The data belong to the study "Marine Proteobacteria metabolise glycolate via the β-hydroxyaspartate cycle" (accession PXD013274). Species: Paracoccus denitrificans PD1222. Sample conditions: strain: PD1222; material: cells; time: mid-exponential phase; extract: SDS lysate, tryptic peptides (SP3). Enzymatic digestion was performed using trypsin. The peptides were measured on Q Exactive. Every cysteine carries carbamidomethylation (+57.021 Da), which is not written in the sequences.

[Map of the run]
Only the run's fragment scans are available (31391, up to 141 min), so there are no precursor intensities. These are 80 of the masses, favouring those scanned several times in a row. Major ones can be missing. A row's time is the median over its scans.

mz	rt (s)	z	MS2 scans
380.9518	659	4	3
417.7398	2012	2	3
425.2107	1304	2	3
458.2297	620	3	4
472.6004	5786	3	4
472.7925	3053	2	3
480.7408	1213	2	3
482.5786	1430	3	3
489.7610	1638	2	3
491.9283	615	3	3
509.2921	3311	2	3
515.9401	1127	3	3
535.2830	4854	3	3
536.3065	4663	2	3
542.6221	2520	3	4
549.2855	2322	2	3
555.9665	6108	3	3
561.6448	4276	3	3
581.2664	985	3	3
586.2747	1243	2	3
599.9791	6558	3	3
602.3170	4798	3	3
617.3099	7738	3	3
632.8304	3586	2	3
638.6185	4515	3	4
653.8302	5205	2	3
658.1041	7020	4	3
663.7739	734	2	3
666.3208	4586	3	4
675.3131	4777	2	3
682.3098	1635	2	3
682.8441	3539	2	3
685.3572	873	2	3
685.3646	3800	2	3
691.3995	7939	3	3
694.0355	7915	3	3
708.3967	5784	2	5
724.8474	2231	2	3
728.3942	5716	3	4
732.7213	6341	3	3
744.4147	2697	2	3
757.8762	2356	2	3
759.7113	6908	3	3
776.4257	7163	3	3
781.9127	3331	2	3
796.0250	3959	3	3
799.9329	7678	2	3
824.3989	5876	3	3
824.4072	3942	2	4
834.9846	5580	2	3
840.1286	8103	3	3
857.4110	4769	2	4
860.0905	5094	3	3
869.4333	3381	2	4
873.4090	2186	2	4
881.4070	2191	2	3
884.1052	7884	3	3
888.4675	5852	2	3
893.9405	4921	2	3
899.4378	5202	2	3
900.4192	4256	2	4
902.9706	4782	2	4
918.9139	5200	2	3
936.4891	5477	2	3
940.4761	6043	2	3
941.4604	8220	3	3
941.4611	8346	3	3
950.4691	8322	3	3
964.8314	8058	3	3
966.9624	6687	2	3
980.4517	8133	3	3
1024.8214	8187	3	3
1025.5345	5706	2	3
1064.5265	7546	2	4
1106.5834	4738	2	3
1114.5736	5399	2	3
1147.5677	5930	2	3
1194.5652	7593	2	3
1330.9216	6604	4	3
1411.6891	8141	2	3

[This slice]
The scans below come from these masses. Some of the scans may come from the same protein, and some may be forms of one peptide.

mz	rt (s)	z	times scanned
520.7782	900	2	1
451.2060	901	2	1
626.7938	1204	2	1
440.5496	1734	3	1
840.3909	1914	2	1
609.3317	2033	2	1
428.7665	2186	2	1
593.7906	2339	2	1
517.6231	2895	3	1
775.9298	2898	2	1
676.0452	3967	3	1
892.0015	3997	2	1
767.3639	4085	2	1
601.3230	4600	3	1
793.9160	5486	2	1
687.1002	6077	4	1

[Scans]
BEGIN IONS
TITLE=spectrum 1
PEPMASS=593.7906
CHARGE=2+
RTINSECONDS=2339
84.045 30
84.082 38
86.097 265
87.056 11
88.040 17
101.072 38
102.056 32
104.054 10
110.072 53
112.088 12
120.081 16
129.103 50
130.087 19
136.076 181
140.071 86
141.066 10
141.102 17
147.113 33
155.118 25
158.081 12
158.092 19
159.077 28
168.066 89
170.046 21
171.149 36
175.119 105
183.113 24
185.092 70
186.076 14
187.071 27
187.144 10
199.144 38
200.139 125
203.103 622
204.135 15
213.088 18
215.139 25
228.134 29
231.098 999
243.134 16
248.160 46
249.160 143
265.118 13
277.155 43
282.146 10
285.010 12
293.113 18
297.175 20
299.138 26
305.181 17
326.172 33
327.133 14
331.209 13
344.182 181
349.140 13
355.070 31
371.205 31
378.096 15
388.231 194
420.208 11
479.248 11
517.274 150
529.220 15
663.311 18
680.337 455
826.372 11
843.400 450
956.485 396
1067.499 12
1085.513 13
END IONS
Top hit: TELYYEGGVR [secure, 99%]
Peak identities:
- 231.098: b2
- 203.103: a2
- 680.337: y6
- 843.400: y7
- 956.485: y8
- 86.097: imm. L/I
- 388.231: y4
- 136.076: imm. Y
- 344.182: b3
- 517.274: y5
- 249.160: int. LY-CO
- 175.119: y1
- 277.155: int. LY
- 326.172: b3-H2O
- 102.056: imm. E
- 371.205: y4-NH3
- 84.045: imm. E-H2O
- 159.077: int. EG-CO
- 187.071: int. EG
- 299.138: int. YY-CO
- 215.139: int. EL-CO
- 158.092: y1-NH3
- 213.088: b2-H2O
- 293.113: int. YE
- 663.311: y6-NH3
- 243.134: int. EL
- 327.133: int. YY
- 331.209: y3
- 265.118: int. YE-CO
- 112.088: imm. R-NH3
- 826.372: y7-NH3

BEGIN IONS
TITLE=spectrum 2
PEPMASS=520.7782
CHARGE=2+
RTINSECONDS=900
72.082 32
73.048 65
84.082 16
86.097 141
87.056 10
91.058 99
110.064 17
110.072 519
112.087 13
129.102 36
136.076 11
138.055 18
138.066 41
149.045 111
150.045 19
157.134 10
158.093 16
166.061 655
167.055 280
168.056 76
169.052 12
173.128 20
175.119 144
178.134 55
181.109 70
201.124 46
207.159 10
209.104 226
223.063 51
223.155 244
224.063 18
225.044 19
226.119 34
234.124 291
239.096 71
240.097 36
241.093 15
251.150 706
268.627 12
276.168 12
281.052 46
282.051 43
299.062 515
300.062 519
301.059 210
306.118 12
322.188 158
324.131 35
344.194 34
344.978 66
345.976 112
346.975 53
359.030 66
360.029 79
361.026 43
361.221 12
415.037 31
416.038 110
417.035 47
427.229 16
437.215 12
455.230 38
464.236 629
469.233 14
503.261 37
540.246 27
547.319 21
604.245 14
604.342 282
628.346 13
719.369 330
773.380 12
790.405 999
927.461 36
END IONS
Top hit: IHADGSVSVR [secure, 99%]
Peak identities:
- 790.405: y8
- 251.150: b2
- 464.236: y9^2
- 110.072: imm. H
- 719.369: y7
- 604.342: y6
- 223.155: a2
- 209.104: int. HA
- 322.188: b3
- 175.119: y1
- 86.097: imm. L/I
- 181.109: int. HA-CO
- 455.230: y9-H2O^2
- 927.461: y9
- 324.131: int. HAD
- 344.194: y3-NH3
- 72.082: imm. V
- 547.319: y5
- 158.093: y1-NH3
- 112.087: imm. R-NH3
- 361.221: y3
- 437.215: b4
- 773.380: y8-NH3

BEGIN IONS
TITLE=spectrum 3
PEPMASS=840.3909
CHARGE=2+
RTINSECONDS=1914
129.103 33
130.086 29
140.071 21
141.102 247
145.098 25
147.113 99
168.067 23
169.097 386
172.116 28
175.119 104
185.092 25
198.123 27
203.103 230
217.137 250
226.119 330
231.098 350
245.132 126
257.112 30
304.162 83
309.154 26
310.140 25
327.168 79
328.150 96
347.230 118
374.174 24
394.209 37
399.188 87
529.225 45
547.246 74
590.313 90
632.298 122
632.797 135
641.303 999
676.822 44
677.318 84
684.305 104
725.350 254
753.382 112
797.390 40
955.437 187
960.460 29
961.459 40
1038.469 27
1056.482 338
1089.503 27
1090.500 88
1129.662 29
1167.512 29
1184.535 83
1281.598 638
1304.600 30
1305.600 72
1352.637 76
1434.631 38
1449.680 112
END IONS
Top hit: TEPAPQTSDYGADSIK [secure, 99%]
Peak identities:
- 641.303: y12^2
- 1281.598: y12
- 169.097: int. PA
- 231.098: b2
- 1056.482: y10
- 226.119: int. PQ
- 725.350: b7
- 141.102: int. PA-CO
- 203.103: a2
- 955.437: y9
- 632.797: y12-NH3^2
- 632.298: y12-H2O^2
- 347.230: y3
- 1449.680: y14
- 753.382: y7
- 147.113: y1
- 328.150: b3
- 590.313: y6
- 399.188: b4
- 1184.535: y11
- 327.168: int. PQT
- 1352.637: y13
- 529.225: int. PQTSD
- 676.822: y13^2
- 394.209: int. PAPQ
- 129.103: y1-H2O
- 1167.512: y11-NH3
- 130.086: y1-NH3
- 1038.469: y10-H2O
- 198.123: int. PQ-CO
- 309.154: int. PQT-H2O
- 310.140: b3-H2O

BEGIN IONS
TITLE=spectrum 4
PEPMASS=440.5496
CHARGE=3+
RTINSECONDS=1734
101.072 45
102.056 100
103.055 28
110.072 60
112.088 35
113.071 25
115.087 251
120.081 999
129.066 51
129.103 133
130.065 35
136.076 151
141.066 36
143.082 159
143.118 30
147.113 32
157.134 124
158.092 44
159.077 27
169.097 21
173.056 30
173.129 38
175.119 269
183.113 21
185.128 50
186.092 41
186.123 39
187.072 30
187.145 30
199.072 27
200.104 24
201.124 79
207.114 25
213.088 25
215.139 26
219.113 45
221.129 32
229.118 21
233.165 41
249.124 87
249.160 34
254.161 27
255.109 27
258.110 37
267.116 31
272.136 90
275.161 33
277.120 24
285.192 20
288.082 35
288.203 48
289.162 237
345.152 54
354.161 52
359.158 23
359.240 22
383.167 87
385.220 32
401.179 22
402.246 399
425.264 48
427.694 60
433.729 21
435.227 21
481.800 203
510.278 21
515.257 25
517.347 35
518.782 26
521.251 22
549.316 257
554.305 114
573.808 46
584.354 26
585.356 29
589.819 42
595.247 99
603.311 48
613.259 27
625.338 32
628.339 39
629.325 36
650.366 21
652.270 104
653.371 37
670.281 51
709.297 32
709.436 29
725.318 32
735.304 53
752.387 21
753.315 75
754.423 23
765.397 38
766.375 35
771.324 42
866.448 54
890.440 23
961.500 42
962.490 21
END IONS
Top hit: EDRPDGTFLNR [secure, 99%]
Peak identities:
- 120.081: imm. F
- 402.246: y3
- 175.119: y1
- 549.316: y4
- 289.162: y2
- 652.270: b6-H2O
- 102.056: a1
- 595.247: b5-H2O
- 272.136: y2-NH3
- 383.167: b3-H2O
- 249.124: int. TF
- 753.315: b7-H2O
- 670.281: b6
- 158.092: y1-NH3
- 771.324: b7
- 141.066: int. GT-H2O
- 112.088: imm. R-NH3
- 275.161: y4^2
- 221.129: int. TF-CO
- 385.220: y3-NH3
- 173.056: int. DG
- 159.077: int. GT
- 613.259: b5
- 254.161: int. RP
- 213.088: int. PD
- 401.179: b3
- 650.366: y5
Likely co-fragmented peptide: AAAAGITHLRPAGD (3+, m/z 440.91): b2 143.082, y4 359.158, y5 515.257, y6 628.339, y7 765.397, y8 866.448

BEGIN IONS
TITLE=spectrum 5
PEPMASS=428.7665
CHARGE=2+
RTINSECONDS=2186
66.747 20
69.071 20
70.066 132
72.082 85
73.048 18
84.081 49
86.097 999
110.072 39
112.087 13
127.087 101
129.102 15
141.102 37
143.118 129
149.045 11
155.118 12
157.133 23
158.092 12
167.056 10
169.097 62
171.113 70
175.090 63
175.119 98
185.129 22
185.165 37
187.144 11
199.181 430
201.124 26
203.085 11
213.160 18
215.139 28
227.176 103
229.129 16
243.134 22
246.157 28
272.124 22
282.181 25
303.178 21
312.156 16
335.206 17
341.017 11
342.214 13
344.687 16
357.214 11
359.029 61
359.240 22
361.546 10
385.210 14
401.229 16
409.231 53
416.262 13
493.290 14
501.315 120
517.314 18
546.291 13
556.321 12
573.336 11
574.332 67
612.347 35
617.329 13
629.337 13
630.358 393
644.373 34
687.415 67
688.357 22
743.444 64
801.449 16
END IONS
Top hit: IIEAALAR [secure, 99%]
Peak identities:
- 86.097: imm. L/I
- 199.181: a2
- 630.358: y6
- 501.315: y5
- 227.176: b2
- 175.119: y1
- 743.444: y7
- 612.347: y6-H2O
- 246.157: y2
- 215.139: int. IE-CO
- 157.133: int. AL-CO
- 359.240: y3
- 272.124: int. EAA
- 243.134: int. IE
- 185.129: int. AL
- 229.129: y2-NH3
- 385.210: int. IEAA
- 342.214: y3-NH3
- 112.087: imm. R-NH3
- 158.092: y1-NH3
Likely co-fragmented peptide: AVLGTIAGR (2+, m/z 429.26): b2 171.113, y3 303.178, y4 416.262, y5 517.314, y6 574.332, y7 687.415

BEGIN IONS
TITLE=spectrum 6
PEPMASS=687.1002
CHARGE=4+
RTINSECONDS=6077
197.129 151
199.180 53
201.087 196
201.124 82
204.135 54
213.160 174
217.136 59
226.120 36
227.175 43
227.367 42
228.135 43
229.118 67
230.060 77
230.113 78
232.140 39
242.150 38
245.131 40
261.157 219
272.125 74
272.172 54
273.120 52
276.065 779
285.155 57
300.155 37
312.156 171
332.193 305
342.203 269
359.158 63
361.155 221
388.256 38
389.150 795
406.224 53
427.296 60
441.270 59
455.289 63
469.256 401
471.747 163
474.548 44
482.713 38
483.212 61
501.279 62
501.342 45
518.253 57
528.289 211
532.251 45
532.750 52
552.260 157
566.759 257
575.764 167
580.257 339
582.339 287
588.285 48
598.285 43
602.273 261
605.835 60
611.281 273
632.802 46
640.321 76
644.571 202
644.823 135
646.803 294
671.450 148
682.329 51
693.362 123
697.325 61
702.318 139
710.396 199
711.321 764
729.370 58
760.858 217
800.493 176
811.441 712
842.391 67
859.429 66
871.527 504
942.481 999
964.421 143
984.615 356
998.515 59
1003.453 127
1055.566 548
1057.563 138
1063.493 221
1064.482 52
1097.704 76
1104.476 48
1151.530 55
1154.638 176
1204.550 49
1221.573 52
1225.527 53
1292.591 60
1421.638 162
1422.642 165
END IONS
Top hit: GIPVDMHPTEGVSAAEVIMTQLHAGGK [probable, 90%]
Peak identities:
- 942.481: y9
- 811.441: y8
- 1055.566: y10
- 469.256: y5
- 580.257: int. PVDMH
- 332.193: y4
- 582.339: y6
- 342.203: int. EVI
- 361.155: int. MTQ
- 261.157: y3
- 528.289: y10^2
- 644.571: y25^4
- 710.396: y7
- 1154.638: y11
- 312.156: int. PVD
- 471.747: y9^2
- 644.823: y25^4 M+1
- 693.362: y7-NH3
- 230.113: int. SAA
- 272.125: int. AAE
- 359.158: int. SAAE
- 998.515: y20^2
- 204.135: y2
- 406.224: y8^2
- 300.155: int. AEV

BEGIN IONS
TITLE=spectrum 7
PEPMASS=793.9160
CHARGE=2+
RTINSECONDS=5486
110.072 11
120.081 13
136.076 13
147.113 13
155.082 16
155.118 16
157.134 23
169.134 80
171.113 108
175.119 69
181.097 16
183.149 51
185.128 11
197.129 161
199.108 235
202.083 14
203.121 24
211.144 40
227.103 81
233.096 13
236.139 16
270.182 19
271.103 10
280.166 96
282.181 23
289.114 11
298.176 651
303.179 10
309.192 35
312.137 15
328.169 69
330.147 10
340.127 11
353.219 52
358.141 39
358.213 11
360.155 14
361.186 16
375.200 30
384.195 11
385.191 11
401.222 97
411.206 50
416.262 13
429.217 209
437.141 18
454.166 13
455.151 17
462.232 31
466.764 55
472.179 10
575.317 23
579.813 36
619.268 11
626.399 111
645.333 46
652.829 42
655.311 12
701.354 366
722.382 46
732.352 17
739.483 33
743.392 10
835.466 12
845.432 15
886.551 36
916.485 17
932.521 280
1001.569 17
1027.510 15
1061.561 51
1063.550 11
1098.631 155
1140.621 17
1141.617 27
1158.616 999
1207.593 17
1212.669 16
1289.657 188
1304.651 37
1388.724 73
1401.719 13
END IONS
Top hit: TPVMPEPIFITGER [secure, 99%]
Peak identities:
- 1158.616: y10
- 298.176: b3
- 932.521: y8
- 199.108: b2
- 429.217: b4
- 1289.657: y11
- 197.129: int. PV
- 171.113: a2
- 401.222: a4
- 280.166: b3-H2O
- 227.103: int. PE
- 169.134: int. PV-CO
- 1388.724: y12
- 175.119: y1
- 328.169: int. PVM
- 466.764: y8^2
- 183.149: int. PI-CO
- 1061.561: y9
- 411.206: b4-H2O
- 645.333: y11^2
- 722.382: y6
- 211.144: int. PI
- 358.141: int. MPE
- 579.813: y10^2
- 462.232: y4
- 575.317: y5
- 270.182: a3
- 181.097: b2-H2O
- 361.186: y3
- 120.081: imm. F
- 835.466: y7
- 655.311: b6
- 358.213: int. PIF
- 743.392: y13^2
Likely co-fragmented peptide: SSGGSNPDFLPLLQR (2+, m/z 794.41): b4 289.114, y2 303.179, y3 416.262, y5 626.399, y6 739.483, y7 886.551, y9 1098.631, y10 1212.669

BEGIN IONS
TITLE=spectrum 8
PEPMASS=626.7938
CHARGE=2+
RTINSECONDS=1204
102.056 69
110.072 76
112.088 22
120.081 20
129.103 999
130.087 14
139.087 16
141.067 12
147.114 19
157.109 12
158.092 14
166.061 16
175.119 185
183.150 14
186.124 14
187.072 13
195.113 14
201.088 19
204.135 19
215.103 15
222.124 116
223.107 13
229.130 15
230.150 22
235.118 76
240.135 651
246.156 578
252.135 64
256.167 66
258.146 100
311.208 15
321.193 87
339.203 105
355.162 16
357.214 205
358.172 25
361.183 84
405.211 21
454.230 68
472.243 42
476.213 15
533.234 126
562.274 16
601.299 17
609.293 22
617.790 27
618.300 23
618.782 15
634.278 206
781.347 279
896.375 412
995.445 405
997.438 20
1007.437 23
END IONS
Top hit: EKVDFTGDDAR [secure, 99%]
Peak identities:
- 240.135: b2-H2O
- 246.156: y2
- 896.375: y8
- 995.445: y9
- 781.347: y7
- 634.278: y6
- 357.214: b3
- 175.119: y1
- 533.234: y5
- 339.203: b3-H2O
- 258.146: b2
- 361.183: y3
- 102.056: a1
- 454.230: b4-H2O
- 472.243: b4
- 617.790: prec-H2O^2
- 1007.437: b9
- 230.150: a2
- 112.088: imm. R-NH3
- 120.081: imm. F
- 601.299: b5-H2O
- 562.274: y10^2
- 215.103: int. VD
- 229.130: y2-NH3
- 476.213: y4
- 158.092: y1-NH3
- 187.072: int. DA
- 157.109: y1-H2O

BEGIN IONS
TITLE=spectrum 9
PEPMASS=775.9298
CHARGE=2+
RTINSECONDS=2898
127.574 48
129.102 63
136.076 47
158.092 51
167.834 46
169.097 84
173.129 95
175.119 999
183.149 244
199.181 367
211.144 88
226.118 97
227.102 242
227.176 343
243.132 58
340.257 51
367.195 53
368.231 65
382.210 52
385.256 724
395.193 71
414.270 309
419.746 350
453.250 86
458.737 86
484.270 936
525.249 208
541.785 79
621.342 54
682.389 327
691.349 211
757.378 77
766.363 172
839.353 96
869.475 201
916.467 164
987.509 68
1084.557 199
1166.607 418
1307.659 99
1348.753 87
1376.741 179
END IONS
Top hit: IILEDERPAEPLR [secure, 99%]
Peak identities:
- 175.119: y1
- 484.270: y8^2
- 385.256: y3
- 1166.607: b10
- 199.181: a2
- 419.746: y7^2
- 227.176: b2
- 682.389: y6
- 183.149: int. PL-CO
- 227.102: int. EP
- 869.475: b7
- 1376.741: b12
- 1307.659: y11-NH3
- 211.144: int. PL
- 1348.753: a12
- 169.097: int. PA
- 541.785: y9^2
- 395.193: int. PAEP
- 368.231: y3-NH3
- 243.132: int. LE
- 158.092: y1-NH3
- 340.257: b3

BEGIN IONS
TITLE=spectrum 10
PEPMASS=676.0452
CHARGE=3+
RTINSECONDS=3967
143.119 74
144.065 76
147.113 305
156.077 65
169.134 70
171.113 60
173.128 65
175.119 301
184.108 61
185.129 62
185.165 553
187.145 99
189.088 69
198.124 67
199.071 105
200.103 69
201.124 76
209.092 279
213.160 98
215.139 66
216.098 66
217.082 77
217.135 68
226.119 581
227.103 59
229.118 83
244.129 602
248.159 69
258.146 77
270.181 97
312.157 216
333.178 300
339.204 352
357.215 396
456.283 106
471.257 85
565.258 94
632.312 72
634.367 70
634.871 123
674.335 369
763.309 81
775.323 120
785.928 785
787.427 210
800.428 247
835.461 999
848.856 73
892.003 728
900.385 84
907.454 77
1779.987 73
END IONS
Top hit: DKLVSSEVRPAVEGLIGEK [probable, 90%]
Peak identities:
- 835.461: y16^2
- 785.928: y15^2
- 892.003: y17^2
- 244.129: b2
- 226.119: b2-H2O
- 185.165: int. LV-CO
- 357.215: b3
- 339.204: b3-H2O
- 147.113: y1
- 333.178: y3
- 456.283: b4
- 199.071: int. SE-H2O
- 213.160: int. LV
- 229.118: int. EV
- 217.082: int. SE
- 258.146: y2-H2O
- 201.124: int. EV-CO
- 143.119: int. AV-CO
- 634.367: y12^2
- 189.088: int. SE-CO
- 171.113: int. AV
- 227.103: b2-NH3

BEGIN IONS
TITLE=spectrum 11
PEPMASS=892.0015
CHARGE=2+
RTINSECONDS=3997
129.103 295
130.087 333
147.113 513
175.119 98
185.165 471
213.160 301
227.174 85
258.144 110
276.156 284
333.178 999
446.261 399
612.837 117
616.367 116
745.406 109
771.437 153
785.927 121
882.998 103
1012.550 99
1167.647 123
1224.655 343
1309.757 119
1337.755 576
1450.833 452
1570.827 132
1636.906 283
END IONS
Against scan 10, this peptide measures about 243.13 Da lighter. The peaks in common include scan 10's y1, y3 and y15^2. Moved by the same mass: that scan's b4 to 213.160 (b2 here).
Top hit: LVSSEVRPAVEGLIGEK [secure, 99%]
Peak identities:
- 333.178: y3
- 1337.755: b13
- 147.113: y1
- 185.165: a2
- 1450.833: b14
- 446.261: y4
- 1224.655: b12
- 130.087: y1-NH3
- 213.160: b2
- 129.103: y1-H2O
- 276.156: y2
- 1636.906: b16
- 771.437: b7
- 1570.827: y15
- 1167.647: b11
- 785.927: y15^2
- 1309.757: a13
- 612.837: b12^2
- 616.367: y6
- 258.144: y2-H2O
- 745.406: y7
- 882.998: prec-H2O^2
- 227.174: int. LI

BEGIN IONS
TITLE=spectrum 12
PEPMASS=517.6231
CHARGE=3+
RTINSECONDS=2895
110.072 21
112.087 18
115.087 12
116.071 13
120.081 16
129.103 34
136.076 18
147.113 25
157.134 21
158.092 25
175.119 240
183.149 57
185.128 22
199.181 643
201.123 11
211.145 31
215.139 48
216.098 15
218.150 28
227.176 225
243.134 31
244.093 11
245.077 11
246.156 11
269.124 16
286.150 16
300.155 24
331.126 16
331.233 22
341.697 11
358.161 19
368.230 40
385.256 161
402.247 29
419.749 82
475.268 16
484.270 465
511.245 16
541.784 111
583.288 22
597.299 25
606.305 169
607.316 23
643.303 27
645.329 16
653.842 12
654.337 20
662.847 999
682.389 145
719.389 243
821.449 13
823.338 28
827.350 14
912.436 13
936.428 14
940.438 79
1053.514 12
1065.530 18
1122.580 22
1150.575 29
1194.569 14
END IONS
The same neutral mass as scan 9, in a different charge state and at about the same time. Shared peaks include that scan's b2, y1, y3, y6, y7^2, y8^2 and y9^2.
Top hit: IILEDERPAEPLR [secure, 99%]
Peak identities:
- 662.847: y11^2
- 199.181: a2
- 484.270: y8^2
- 719.389: y12^2
- 175.119: y1
- 227.176: b2
- 606.305: y10^2
- 385.256: y3
- 682.389: y6
- 541.784: y9^2
- 419.749: y7^2
- 183.149: int. PL-CO
- 215.139: int. LE-CO
- 368.230: y3-NH3
- 243.134: int. LE
- 211.145: int. PL
- 597.299: y10-H2O^2
- 158.092: y1-NH3
- 654.337: y11-NH3^2
- 358.161: int. LED
- 1065.530: y9-NH3
- 112.087: imm. R-NH3
- 286.150: int. ER
- 475.268: y8-H2O^2
- 1194.569: y10-NH3
- 653.842: y11-H2O^2
- 245.077: int. ED
- 341.697: y6^2

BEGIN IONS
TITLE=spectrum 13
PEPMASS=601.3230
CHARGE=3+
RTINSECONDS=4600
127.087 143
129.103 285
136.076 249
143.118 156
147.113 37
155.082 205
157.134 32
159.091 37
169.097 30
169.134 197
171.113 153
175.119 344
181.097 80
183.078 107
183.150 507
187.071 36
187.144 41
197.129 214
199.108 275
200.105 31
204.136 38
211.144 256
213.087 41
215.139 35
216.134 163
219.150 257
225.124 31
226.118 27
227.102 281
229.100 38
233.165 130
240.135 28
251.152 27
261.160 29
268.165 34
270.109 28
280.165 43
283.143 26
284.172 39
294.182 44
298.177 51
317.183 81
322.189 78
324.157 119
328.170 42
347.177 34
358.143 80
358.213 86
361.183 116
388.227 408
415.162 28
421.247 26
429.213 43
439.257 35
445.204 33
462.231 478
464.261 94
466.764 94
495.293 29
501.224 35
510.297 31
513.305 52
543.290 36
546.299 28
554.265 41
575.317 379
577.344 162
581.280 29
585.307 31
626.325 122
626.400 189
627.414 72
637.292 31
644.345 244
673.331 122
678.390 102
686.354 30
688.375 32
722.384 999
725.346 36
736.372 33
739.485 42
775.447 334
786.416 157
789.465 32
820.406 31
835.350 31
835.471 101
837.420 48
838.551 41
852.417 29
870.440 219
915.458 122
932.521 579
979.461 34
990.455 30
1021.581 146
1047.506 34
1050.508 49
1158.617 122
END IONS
Compared with scan 7, this peptide measures about 215.13 Da heavier. Recurring here: scan 7's y3, y4, y5, y6, y7, y8, y8^2 and y10. Shifted by that mass: scan 7's b3 to 513.305 (b5 here), b4 to 644.345 (b6 here), b6 to 870.440 (b8 here).
Top hit: SKTPVMPEPIFITGER [secure, 99%]
Peak identities:
- 722.384: y6
- 932.521: y8
- 462.231: y4
- 575.317: y5
- 175.119: y1
- 199.108: b2-NH3
- 644.345: b6
- 870.440: b8
- 216.134: b2
- 1158.617: y10
- 324.157: int. PEP
- 361.183: y3
- 835.471: y7
- 466.764: y8^2
- 358.213: int. PIF
- 317.183: b3
- 181.097: y3^2
- 358.143: int. MPE
- 513.305: b5
- 298.177: int. TPV
- 280.165: int. TPV-H2O
- 328.170: int. PVM
- 554.265: int. PVMPE
- 445.204: y4-NH3
- 686.354: y12-NH3^2
- 495.293: b5-H2O

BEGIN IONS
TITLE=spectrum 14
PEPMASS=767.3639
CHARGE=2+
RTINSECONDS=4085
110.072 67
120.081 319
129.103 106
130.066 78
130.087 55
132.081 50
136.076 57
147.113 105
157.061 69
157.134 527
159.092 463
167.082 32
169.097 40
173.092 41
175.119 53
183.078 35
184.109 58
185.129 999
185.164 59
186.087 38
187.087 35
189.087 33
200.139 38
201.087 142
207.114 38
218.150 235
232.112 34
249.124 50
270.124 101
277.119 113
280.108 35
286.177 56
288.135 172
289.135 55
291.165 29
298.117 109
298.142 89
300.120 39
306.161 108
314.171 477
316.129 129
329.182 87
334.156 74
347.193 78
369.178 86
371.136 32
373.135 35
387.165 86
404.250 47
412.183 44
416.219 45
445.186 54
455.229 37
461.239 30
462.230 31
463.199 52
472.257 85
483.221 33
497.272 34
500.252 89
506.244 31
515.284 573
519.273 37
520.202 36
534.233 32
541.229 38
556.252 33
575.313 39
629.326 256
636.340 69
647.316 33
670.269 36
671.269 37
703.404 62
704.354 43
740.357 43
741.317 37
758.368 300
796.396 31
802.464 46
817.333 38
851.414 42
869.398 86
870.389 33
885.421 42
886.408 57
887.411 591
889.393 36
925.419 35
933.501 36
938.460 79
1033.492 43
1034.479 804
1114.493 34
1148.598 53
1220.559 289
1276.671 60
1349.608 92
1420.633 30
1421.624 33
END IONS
Top hit: LAEWFEENPAEAK [secure, 99%]
Peak identities:
- 185.129: b2
- 1034.479: y9
- 887.411: y8
- 515.284: y5
- 157.134: a2
- 314.171: b3
- 159.092: imm. W
- 120.081: imm. F
- 758.368: y7
- 1220.559: y10
- 629.326: y6
- 218.150: y2
- 288.135: int. EW-CO
- 201.087: int. AE
- 316.129: int. EW
- 277.119: int. FE
- 298.117: int. EW-H2O
- 306.161: y6-H2O^2
- 129.103: y1-H2O
- 147.113: y1
- 1349.608: y11
- 298.142: int. PAE
- 500.252: b4
- 329.182: y3-H2O
- 387.165: int. AEW
- 369.178: int. PAEA
- 869.398: y8-H2O
- 472.257: a4
- 347.193: y3
- 334.156: int. WF
- 286.177: a3
- 130.087: y1-NH3
- 445.186: int. EWF-H2O
- 463.199: int. EWF
- 249.124: int. FE-CO
- 412.183: int. ENPA
- 740.357: y7-H2O
- 173.092: int. AE-CO
- 169.097: int. PA
- 200.139: y2-H2O
- 520.202: int. FEEN
- 183.078: int. AE-H2O
- 373.135: int. EEN
- 497.272: y5-H2O
- 1421.624: y12 M+1
- 870.389: y8-NH3
- 647.316: b5
- 534.233: int. AEWF
- 1420.633: y12

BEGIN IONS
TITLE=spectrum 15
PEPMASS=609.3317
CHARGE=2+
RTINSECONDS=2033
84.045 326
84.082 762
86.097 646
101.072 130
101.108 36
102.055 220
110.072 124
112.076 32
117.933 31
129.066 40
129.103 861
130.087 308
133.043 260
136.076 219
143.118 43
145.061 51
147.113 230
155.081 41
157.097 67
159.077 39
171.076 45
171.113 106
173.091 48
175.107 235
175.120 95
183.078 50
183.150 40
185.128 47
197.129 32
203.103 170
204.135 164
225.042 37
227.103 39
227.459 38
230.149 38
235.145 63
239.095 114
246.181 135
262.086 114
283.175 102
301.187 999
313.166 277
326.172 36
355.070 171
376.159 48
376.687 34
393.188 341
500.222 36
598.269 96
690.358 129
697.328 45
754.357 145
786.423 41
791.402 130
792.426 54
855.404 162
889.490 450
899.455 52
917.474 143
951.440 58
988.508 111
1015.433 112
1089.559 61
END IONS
Top hit: KTAMDVASLPGK [secure, 99%]
Peak identities:
- 301.187: b3
- 129.103: y1-H2O
- 84.082: imm. K-NH3
- 86.097: imm. L/I
- 130.087: y1-NH3
- 147.113: y1
- 204.135: y2
- 917.474: b9
- 988.508: y10
- 283.175: b3-H2O
- 1089.559: y11
- 899.455: b9-H2O
- 786.423: y8
- 230.149: b2
- 101.108: a1
Likely co-fragmented peptide: TTCTGVEM(ox)FR (2+, m/z 609.27): y1 175.120, b2 203.103, y4 598.269, y5 697.328, y6 754.357, y7 855.404, y8 1015.433

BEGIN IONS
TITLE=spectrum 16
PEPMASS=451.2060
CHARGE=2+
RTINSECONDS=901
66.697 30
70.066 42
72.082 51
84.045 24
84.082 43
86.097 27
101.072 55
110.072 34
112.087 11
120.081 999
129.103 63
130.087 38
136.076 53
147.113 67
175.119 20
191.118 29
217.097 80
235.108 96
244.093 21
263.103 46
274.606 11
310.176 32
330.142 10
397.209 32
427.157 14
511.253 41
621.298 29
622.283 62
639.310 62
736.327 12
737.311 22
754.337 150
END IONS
Top hit: FDQNSYK [secure, 99%]
Peak identities:
- 120.081: imm. F
- 754.337: y6
- 235.108: a2
- 147.113: y1
- 129.103: y1-H2O
- 622.283: y5-NH3
- 639.310: y5
- 101.072: imm. Q
- 136.076: imm. Y
- 263.103: b2
- 84.082: imm. K-NH3
- 511.253: y4
- 130.087: y1-NH3
- 310.176: y2
- 397.209: y3
- 621.298: y5-H2O
- 84.045: imm. Q-NH3
- 737.311: y6-NH3
- 244.093: int. DQ
- 736.327: y6-H2O
- 330.142: int. QNS

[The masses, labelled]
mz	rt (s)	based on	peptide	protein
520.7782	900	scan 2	IHADGSVSVR	gyrB
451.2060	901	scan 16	FDQNSYK	gyrB
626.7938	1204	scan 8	EKVDFTGDDAR	gyrB
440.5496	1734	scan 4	EDRPDGTFLNR	gyrB
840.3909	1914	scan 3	TEPAPQTSDYGADSIK	gyrB
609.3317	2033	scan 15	KTAMDVASLPGK	gyrB
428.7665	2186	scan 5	IIEAALAR	gyrB
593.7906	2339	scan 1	TELYYEGGVR	gyrB
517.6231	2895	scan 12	IILEDERPAEPLR	gyrB
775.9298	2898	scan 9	IILEDERPAEPLR	gyrB
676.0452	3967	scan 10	DKLVSSEVRPAVEGLIGEK	gyrB
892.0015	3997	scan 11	LVSSEVRPAVEGLIGEK	gyrB
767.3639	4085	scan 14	LAEWFEENPAEAK	gyrB
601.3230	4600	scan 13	SKTPVMPEPIFITGER	gyrB
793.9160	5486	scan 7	TPVMPEPIFITGER	gyrB
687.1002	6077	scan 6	GIPVDMHPTEGVSAAEVIMTQLHAGGK	gyrB

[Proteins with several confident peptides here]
- Scans 1, 2, 3, 4, 5, 6, 7, 8, 9, 10, 11, 12, 13, 14, 15 and 16: 15 peptides of DNA gyrase subunit B (gyrB, A1AZ36). These scans cover residues 2-17, 69-78, 83-116, 183-193, 216-238, 247-262, 321-331, 353-384, 390-397 and 410-421 of its 812 residues.